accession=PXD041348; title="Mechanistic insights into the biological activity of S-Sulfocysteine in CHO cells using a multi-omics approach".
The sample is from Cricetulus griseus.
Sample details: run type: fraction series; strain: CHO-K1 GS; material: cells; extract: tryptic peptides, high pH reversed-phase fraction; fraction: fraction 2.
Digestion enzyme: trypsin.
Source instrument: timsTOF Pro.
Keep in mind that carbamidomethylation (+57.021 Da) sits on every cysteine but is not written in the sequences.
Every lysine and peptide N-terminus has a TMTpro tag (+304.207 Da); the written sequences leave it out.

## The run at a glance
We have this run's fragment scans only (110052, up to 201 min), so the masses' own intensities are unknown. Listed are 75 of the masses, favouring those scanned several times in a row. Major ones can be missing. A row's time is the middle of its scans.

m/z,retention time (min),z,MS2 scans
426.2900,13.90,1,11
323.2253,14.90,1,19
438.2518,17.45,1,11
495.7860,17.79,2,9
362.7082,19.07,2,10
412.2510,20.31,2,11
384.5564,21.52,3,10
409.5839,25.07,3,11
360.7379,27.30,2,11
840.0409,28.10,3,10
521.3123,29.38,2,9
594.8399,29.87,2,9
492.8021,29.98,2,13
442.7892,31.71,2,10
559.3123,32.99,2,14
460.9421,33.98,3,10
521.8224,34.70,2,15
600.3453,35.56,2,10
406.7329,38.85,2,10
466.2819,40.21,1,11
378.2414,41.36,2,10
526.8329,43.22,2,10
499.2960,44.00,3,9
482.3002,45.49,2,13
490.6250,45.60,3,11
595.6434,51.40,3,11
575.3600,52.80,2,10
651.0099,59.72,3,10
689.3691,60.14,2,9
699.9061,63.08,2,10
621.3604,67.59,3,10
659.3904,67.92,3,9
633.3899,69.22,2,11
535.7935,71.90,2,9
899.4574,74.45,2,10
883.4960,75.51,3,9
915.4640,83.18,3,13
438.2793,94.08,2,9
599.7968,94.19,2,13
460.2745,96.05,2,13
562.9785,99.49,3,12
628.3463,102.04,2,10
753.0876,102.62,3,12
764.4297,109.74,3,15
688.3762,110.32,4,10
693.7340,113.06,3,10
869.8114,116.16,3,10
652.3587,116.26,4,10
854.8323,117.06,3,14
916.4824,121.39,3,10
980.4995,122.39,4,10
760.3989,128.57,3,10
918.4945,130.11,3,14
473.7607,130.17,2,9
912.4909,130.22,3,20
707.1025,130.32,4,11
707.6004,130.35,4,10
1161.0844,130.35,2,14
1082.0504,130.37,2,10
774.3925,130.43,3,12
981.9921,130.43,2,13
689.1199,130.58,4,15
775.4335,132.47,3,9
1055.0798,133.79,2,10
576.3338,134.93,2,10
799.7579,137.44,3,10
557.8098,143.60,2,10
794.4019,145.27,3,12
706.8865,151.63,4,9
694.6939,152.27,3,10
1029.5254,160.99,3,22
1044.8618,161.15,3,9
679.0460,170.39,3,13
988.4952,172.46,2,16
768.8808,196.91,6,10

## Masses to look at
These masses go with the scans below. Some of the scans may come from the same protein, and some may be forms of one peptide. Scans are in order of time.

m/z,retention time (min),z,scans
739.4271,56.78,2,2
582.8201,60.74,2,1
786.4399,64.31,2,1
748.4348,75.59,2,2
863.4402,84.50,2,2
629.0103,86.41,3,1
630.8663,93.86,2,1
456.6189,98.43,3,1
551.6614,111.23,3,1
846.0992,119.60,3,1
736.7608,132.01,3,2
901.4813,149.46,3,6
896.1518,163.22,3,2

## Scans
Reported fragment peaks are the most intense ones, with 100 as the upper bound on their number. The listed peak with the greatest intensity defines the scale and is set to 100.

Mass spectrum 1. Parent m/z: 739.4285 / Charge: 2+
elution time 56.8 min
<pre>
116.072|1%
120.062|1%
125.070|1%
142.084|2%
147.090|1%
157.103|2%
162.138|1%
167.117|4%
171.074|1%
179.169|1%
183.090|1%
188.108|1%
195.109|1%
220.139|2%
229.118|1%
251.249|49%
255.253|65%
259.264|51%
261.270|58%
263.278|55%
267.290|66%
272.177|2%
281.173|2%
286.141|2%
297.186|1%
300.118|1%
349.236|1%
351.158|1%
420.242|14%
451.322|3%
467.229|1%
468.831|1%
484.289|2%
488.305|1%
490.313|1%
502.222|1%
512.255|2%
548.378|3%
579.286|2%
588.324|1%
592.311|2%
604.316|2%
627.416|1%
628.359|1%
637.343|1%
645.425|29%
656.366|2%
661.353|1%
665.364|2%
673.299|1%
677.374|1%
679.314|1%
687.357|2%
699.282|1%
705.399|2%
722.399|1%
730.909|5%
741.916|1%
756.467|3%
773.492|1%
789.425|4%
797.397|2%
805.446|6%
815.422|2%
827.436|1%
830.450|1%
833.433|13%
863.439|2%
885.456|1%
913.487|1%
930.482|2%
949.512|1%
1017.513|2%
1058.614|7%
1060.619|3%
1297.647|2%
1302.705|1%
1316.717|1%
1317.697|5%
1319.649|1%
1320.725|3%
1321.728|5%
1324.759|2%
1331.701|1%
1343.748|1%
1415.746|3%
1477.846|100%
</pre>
Annotated peaks:
ion	m/z
precursor	1477.85
y3	645.43
b1	420.24
b5	833.43
y7	1058.61
precursor-NH3++	730.91
y1	451.32
y2	548.38
y4-NH3	756.47
b4-H2O	687.36
b6	930.48
b5-H2O	815.42
b3	604.32
y4	773.49
y3-H2O	627.42
Peptide: DPSTQPPK
Match confidence: 90%
Protein: Zinc finger CCCH domain-containing protein 18 isoform X1 (Zc3h18, A0A9J7FTE6)

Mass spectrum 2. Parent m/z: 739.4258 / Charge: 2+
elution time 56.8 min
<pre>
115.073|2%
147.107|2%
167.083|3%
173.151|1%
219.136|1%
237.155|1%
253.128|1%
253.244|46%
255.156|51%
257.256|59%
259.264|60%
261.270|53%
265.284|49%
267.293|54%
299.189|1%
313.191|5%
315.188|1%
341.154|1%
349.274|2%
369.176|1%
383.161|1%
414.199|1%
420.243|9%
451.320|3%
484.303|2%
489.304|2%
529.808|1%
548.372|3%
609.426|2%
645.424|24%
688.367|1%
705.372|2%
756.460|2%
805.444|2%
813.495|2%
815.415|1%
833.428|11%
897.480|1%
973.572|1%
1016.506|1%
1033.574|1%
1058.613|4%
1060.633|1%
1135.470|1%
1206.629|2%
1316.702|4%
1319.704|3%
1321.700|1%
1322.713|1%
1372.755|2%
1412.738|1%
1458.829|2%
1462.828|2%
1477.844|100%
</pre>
The same precursor as scan 1 and at about the same time. The peaks in common include scan 1's b1, b5, y1, y2, y3 and y7.
Annotated peaks:
ion	m/z
precursor	1477.84
y3	645.42
b5	833.43
b1	420.24
y7	1058.61
y1	451.32
y2	548.37
b4	705.37
y4-NH3	756.46
a2	489.30
y7++	529.81
b5-H2O	815.42
Peptide: DPSTQPPK
Match confidence: 90%
Protein: Zinc finger CCCH domain-containing protein 18 isoform X1 (Zc3h18, A0A9J7FTE6)

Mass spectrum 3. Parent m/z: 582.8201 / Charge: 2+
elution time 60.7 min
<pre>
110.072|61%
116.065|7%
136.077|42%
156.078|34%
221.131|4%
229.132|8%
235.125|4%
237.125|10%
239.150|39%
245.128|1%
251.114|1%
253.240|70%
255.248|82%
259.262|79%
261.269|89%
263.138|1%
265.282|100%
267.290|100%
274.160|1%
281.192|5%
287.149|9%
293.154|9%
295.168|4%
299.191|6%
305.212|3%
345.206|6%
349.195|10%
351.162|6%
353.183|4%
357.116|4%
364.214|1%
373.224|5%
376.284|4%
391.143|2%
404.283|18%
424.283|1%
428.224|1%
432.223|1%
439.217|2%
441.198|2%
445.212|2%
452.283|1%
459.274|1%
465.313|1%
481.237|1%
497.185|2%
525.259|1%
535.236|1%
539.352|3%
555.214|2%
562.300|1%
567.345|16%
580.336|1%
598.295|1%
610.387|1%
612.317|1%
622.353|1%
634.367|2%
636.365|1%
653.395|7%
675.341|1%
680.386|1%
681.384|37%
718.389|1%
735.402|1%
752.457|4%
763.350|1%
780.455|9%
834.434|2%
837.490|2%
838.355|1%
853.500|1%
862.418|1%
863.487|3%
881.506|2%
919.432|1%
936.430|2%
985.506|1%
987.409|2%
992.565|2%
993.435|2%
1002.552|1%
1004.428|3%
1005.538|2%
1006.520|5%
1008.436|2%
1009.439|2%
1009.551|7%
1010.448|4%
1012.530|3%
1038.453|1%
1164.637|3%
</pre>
Annotated peaks:
ion	m/z
Imm-H	110.07
Imm-Y	136.08
b3	681.38
y1	156.08
b1	404.28
b2	567.35
b4	780.46
a3	653.40
b6	1009.55
a4	752.46
a1	376.28
precursor	1164.64
tag ion	305.21
b5-H2O	863.49
a2	539.35
b5	881.51
y5	598.30
Peptide: VYNVTQH
Match confidence: 95%
Protein: Large ribosomal subunit protein eL21 (Rpl21, A0A8C2QEI2)

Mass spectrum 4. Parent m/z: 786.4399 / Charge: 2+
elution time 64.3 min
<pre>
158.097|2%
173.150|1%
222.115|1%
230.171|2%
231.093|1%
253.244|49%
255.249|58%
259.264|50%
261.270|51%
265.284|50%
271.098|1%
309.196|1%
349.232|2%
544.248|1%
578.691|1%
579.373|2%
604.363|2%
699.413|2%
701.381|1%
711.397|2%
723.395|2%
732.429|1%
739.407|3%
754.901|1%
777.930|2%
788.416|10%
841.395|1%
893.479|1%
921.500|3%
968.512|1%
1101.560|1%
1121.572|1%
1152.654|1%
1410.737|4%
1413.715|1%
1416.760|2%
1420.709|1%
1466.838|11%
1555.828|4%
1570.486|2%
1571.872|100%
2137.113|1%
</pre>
Annotated peaks:
ion	m/z
precursor	1571.87
y3	739.41
precursor-NH3++	777.93
b3	604.36
y2	579.37
b4	732.43
b7	1121.57
y7	1152.65
y5	968.51
Peptide: DALQTCQK
Match confidence: 90%
Protein: Tetratricopeptide repeat protein 39B (Ttc39b, A0A9J7JEP5)

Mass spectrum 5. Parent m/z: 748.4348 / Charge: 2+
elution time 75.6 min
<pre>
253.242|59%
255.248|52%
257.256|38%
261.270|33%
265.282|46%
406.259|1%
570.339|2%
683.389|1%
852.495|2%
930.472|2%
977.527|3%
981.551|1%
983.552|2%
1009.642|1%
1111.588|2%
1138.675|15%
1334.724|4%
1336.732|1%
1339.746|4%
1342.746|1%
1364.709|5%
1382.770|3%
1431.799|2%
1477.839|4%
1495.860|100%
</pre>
Annotated peaks:
ion	m/z
precursor	1495.86
b5	1138.68
b4	1009.64
b1	406.26
Peptide: TNGKEPEL
Match confidence: 60%
Protein: Large ribosomal subunit protein eL21 (Rpl21, A0A8C2QEI2), if the peptide is right

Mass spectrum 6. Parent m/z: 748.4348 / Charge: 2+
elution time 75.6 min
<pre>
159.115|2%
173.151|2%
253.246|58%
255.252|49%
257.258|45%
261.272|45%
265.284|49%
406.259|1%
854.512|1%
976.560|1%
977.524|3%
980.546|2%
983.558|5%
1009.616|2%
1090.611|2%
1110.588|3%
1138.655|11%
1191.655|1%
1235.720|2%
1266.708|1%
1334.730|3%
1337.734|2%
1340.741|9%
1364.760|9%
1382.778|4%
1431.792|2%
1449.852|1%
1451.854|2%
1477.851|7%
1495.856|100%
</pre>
Annotated peaks:
ion	m/z
precursor	1495.86
b5	1138.66
b7	1364.76
b4	1009.62
y7	1090.61
b6	1235.72
b1	406.26
y6	976.56
Peptide: TNGKEPEL
Match confidence: 90%
Protein: Large ribosomal subunit protein eL21 (Rpl21, A0A8C2QEI2)

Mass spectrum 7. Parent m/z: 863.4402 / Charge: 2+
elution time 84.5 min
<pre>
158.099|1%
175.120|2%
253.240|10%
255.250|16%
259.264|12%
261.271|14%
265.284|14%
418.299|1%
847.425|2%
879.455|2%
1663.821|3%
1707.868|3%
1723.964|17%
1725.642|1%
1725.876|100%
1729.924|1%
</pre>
Annotated peaks:
ion	m/z
precursor	1725.88
b5	879.46
y1	175.12
y8	847.43
b1	418.30
Peptide: LMNTDGTTLQDGR
Match confidence: 90%
Protein: Dedicator of cytokinesis 5 (Dock5, A0A8C2MU65)

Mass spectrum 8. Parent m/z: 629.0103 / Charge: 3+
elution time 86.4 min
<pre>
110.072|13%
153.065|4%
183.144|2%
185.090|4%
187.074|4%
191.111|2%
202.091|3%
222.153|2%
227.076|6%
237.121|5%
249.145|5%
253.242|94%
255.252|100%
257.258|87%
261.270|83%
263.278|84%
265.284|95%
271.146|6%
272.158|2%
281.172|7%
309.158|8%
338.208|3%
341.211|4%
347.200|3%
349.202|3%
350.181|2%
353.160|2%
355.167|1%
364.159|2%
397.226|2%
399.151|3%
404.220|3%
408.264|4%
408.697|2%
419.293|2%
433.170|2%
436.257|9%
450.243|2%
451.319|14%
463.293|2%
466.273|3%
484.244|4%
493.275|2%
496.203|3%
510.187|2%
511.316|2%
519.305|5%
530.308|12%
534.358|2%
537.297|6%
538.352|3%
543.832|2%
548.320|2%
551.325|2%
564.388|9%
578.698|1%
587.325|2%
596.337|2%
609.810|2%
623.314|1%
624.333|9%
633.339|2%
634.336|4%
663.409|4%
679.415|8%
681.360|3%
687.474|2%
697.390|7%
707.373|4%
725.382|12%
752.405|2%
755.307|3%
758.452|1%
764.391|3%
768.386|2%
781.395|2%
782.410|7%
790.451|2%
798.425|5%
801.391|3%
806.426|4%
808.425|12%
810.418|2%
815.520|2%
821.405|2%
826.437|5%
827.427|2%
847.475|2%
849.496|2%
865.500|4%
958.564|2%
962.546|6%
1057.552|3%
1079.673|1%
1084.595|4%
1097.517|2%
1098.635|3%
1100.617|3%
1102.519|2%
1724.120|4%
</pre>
Annotated peaks:
ion	m/z
y1	451.32
y7++	530.31
b5-H2O	808.43
b4	725.38
b3	624.33
b1	436.26
a4	697.39
b2	537.30
y6	962.55
b5	826.44
y5	865.50
b4-H2O	707.37
a1	408.26
a3	596.34
y4-H2O	790.45
y5-H2O	847.48
Peptide: MTSTTPPGEDIK
Match confidence: 90%
Protein: Dedicator of cytokinesis 5 (Dock5, A0A8C2MU65)

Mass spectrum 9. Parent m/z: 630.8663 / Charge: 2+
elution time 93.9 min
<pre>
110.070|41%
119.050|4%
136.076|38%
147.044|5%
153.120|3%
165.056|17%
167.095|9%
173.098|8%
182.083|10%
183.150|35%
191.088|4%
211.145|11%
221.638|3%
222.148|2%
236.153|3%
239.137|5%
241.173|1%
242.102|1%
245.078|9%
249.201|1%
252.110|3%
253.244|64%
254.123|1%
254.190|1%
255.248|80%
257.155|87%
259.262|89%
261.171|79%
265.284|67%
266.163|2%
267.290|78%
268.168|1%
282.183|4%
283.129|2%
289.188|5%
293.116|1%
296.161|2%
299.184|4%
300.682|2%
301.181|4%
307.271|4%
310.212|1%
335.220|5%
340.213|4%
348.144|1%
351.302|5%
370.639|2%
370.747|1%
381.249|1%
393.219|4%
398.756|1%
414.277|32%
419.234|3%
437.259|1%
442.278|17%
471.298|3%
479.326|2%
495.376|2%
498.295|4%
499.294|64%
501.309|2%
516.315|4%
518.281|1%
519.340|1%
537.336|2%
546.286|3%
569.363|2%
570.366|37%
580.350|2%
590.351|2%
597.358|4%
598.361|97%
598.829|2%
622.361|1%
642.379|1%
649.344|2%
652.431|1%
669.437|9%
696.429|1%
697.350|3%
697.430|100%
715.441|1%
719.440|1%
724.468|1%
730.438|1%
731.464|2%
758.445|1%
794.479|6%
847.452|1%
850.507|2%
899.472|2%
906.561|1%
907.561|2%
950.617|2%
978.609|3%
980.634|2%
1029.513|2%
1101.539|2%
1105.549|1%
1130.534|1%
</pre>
Annotated peaks:
ion	m/z
b4	697.43
b3	598.36
b2	499.29
Imm-H	110.07
Imm-Y	136.08
a3	570.37
a1	414.28
b1	442.28
y1	182.08
a4	669.44
b5	794.48
int PLA	282.18
b4-H2O++	340.21
y5-H2O	546.29
a2	471.30
b7	978.61
y2	283.13
b6	907.56
b3-H2O	580.35
precursor-NH3++	622.36
int VPL	310.21
int VPLA	381.25
Peptide: HGVVPLATY
Match confidence: 99%
Protein: Large ribosomal subunit protein eL21 (Rpl21, A0A8C2QEI2)

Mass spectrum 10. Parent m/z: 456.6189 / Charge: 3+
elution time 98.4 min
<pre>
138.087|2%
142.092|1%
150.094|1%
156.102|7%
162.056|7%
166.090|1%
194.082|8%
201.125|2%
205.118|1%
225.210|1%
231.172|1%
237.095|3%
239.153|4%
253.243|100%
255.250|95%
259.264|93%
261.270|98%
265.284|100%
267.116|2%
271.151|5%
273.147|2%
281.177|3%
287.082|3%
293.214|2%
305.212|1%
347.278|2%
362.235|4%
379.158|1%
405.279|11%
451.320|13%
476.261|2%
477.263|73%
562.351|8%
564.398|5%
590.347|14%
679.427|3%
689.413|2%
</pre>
Annotated peaks:
ion	m/z
b2	477.26
b3	590.35
y1	451.32
a3	562.35
y2	564.40
b1	362.24
y3	679.43
b4	689.41
tag ion	305.21
Peptide: GDIVDIK
Match confidence: 99%
Protein: Large ribosomal subunit protein eL21 (Rpl21, A0A8C2QEI2)

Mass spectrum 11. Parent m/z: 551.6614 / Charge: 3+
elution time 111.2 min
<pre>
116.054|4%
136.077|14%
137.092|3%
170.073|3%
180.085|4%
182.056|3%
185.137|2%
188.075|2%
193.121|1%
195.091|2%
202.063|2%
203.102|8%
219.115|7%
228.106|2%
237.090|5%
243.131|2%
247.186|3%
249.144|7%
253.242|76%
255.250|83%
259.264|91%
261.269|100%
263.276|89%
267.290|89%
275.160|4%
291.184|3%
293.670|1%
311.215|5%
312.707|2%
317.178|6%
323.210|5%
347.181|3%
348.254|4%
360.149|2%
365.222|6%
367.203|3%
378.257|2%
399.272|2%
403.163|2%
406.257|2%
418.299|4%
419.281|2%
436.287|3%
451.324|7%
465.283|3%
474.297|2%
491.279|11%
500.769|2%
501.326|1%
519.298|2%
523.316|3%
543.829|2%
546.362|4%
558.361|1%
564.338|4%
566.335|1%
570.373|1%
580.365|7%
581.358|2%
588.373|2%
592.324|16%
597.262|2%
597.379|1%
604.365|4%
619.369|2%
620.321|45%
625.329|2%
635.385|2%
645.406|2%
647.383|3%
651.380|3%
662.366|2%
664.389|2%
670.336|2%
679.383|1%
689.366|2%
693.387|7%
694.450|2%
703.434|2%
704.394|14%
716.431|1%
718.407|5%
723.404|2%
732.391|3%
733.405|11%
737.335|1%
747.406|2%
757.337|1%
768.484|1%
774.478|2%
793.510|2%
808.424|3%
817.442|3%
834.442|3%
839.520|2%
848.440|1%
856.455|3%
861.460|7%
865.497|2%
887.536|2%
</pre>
Annotated peaks:
ion	m/z
b3	620.32
a3	592.32
b2	491.28
b4	733.41
b5	861.46
y2	580.37
y1	451.32
a1	348.25
Peptide: ADELQVLEK
Match confidence: 90%
Protein: Mediator of RNA polymerase II transcription subunit 14 (Med14, A0A8C2LFG9)

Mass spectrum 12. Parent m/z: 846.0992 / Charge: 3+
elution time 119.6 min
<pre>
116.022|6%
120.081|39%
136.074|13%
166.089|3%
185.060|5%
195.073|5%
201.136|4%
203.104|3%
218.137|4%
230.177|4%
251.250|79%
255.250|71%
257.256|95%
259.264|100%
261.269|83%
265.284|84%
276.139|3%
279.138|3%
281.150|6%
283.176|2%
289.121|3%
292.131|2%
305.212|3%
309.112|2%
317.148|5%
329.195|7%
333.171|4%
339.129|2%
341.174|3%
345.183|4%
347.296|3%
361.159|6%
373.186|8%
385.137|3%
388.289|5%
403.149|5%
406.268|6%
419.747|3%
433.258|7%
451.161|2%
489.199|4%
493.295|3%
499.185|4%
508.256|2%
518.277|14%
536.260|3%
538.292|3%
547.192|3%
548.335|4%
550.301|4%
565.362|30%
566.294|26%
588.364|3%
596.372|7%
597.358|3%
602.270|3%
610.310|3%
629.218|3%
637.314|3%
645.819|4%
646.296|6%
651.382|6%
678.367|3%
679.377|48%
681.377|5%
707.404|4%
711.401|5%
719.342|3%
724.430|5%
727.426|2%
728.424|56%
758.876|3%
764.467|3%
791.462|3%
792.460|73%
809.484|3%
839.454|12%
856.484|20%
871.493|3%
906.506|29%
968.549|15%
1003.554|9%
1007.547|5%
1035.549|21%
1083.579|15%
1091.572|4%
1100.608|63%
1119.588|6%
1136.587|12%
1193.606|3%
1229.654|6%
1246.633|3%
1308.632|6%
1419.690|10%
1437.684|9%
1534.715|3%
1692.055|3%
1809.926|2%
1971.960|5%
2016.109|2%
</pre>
Annotated peaks:
ion	m/z
b4	792.46
y6	1100.61
y3	728.42
b3	679.38
Imm-F	120.08
y2	565.36
b5	906.51
b2	566.29
b6	1035.55
y4	856.48
int PFQYK	968.55
y6-NH3	1083.58
Imm-Y	136.07
y4-NH3	839.45
b7	1136.59
b10-NH3	1419.69
y5	1003.55
int QPF	373.19
a3	651.38
b1	406.27
b9	1308.63
y3-NH3	711.40
b14	1971.96
a6	1007.55
int QYK	724.43
int ETGD	403.15
y2-NH3	548.34
a2	538.29
tag ion	305.21
a4	764.47
b8	1193.61
Peptide: TCLLNETGDQPFQYKN
Match confidence: 99%
Protein: Glutamine synthetase (GLUL, P04773)

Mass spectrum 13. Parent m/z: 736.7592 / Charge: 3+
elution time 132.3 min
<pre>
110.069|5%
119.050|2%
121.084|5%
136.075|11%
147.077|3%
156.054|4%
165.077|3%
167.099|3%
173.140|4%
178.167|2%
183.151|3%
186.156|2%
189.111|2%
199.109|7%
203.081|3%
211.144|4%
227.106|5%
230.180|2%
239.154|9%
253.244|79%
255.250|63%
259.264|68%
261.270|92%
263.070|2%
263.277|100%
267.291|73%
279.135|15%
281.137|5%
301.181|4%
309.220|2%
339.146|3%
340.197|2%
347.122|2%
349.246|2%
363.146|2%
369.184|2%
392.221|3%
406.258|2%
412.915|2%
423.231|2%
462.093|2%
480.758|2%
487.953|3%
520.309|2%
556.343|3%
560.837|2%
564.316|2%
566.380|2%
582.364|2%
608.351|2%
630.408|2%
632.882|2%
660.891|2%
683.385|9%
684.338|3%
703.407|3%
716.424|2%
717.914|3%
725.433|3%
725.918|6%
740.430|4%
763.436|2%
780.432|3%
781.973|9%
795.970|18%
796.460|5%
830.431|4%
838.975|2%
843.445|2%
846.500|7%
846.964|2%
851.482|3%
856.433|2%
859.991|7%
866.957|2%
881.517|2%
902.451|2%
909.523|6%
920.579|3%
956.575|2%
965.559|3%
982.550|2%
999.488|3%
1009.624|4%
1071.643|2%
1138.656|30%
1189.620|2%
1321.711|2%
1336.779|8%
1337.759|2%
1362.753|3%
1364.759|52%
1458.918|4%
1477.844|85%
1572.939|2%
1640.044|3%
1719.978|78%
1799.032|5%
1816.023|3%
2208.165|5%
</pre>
Relative to scan 6, the neutral mass is about 712.40 Da heavier. Shared peaks include scan 6's b1, b4, b5 and b7.
Annotated peaks:
ion	m/z
b8	1477.84
b10	1719.98
b7	1364.76
b5	1138.66
b9++	795.97
y2	279.14
Imm-Y	136.08
b11-H2O	1799.03
b4	1009.62
b12++	965.56
y3	392.22
b10-H2O++	851.48
int GKEP	716.42
b1	406.26
b5-H2O++	560.84
b2	520.31
b9-H2O	1572.94
Peptide: TNGKEPELLEPIPY
Match confidence: 90%
Protein: Large ribosomal subunit protein eL21 (Rpl21, A0A8C2QEI2)

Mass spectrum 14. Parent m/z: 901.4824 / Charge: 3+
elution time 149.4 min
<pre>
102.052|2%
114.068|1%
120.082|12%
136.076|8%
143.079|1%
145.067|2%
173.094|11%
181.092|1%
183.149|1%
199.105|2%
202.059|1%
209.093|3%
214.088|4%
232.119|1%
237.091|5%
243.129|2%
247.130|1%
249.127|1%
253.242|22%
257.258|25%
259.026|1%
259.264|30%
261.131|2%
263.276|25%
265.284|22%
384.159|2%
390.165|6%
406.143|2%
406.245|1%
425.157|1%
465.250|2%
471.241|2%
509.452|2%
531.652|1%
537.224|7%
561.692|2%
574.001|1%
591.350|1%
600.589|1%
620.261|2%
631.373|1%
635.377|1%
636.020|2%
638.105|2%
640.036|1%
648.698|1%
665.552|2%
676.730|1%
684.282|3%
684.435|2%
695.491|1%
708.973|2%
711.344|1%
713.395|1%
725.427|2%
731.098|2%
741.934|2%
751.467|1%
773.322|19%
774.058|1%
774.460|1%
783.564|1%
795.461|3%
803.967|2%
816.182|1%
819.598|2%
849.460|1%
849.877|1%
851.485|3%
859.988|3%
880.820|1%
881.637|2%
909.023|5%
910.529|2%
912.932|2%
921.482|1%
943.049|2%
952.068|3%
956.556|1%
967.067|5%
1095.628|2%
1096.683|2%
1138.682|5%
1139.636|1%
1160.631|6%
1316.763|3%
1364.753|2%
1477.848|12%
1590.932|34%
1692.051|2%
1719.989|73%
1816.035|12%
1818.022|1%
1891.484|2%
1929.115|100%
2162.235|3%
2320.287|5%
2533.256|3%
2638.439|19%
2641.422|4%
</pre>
Compared with scan 13, this peptide measures about 494.17 Da heavier. The peaks in common include that scan's b7, b8 and b10. Shifted by that mass: that scan's y2 to 773.32 (y6 here).
Annotated peaks:
ion	m/z
b10	1719.99
b9	1590.93
y6	773.32
Imm-F	120.08
b8	1477.85
y2-CH4SO	173.09
Imm-Y	136.08
int PYE	390.17
y2	237.09
b11++	909.02
b5	1138.68
b10-H2O++	851.49
b14++	1095.63
y3	384.16
b7	1364.75
b12-H2O++	956.56
Peptide: TNGKEPELLEPIPYEFM(+15.99)A
Match confidence: 99%
Protein: Large ribosomal subunit protein eL21 (Rpl21, A0A8C2QEI2)

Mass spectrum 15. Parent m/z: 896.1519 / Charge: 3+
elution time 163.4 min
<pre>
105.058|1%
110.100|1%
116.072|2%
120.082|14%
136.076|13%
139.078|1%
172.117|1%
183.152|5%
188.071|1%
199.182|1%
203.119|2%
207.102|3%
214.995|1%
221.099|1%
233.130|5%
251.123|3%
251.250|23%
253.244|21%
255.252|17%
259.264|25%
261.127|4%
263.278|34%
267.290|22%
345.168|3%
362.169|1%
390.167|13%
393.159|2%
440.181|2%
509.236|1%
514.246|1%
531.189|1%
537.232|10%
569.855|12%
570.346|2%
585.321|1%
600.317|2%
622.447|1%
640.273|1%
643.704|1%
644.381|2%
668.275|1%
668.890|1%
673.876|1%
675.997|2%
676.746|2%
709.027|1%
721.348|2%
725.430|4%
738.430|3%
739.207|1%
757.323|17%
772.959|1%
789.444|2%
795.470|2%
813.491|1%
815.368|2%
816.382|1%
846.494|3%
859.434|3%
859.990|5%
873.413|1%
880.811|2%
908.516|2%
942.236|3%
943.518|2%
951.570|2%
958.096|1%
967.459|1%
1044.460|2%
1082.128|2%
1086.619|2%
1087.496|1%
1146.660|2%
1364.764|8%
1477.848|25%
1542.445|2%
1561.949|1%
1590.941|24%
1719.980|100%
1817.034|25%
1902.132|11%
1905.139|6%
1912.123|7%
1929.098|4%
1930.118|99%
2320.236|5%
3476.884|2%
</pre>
Relative to scan 14, the neutral mass is about 15.99 Da lighter. The peaks in common include that scan's b7, b8, b9 and b10. Moved by the same mass: scan 14's y2 to 221.10, y6 to 757.32.
Annotated peaks:
ion	m/z
b10	1719.98
b12	1930.12
b8	1477.85
b11	1817.03
b9	1590.94
y6	757.32
Imm-F	120.08
int PYE	390.17
Imm-Y	136.08
a12	1902.13
int PYEF	537.23
b7	1364.76
b12-H2O	1912.12
int YEF	440.18
b14-H2O++	1086.62
y8	967.46
int PYEFM	668.28
y2	221.10
b7-H2O++	673.88
Peptide: TNGKEPELLEPIPYEFMA
Match confidence: 90%
Protein: Large ribosomal subunit protein eL21 (Rpl21, A0A8C2QEI2)

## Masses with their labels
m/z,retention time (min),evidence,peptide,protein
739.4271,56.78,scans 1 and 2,DPSTQPPK,Zc3h18
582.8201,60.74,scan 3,VYNVTQH,Rpl21
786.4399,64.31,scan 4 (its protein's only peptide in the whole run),DALQTCQK,Ttc39b (rests on one peptide)
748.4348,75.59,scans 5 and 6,TNGKEPEL,Rpl21
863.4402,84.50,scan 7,LMNTDGTTLQDGR,Dock5
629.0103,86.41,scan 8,MTSTTPPGEDIK,Dock5
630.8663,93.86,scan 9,HGVVPLATY,Rpl21
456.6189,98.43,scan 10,GDIVDIK,Rpl21
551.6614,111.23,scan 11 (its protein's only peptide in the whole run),ADELQVLEK,Med14 (rests on one peptide)
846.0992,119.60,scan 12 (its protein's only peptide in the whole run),TCLLNETGDQPFQYKN,GLUL (rests on one peptide)
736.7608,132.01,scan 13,TNGKEPELLEPIPY,Rpl21
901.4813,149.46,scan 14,TNGKEPELLEPIPYEFM(+15.99)A,Rpl21
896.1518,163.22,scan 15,TNGKEPELLEPIPYEFMA,Rpl21

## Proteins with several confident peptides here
- Scans 3, 6, 9, 10, 13, 14 and 15: 6 peptides of Large ribosomal subunit protein eL21 (Rpl21, A0A8C2QEI2). These scans cover residues 22-30, 37-43, 64-70 and 143-160 of its 160 residues. Scan 5 may belong here too.
- Scans 7 and 8: 2 peptides of Dedicator of cytokinesis 5 (Dock5, A0A8C2MU65). These scans cover residues 554-566 and 1408-1419 of its 1868 residues.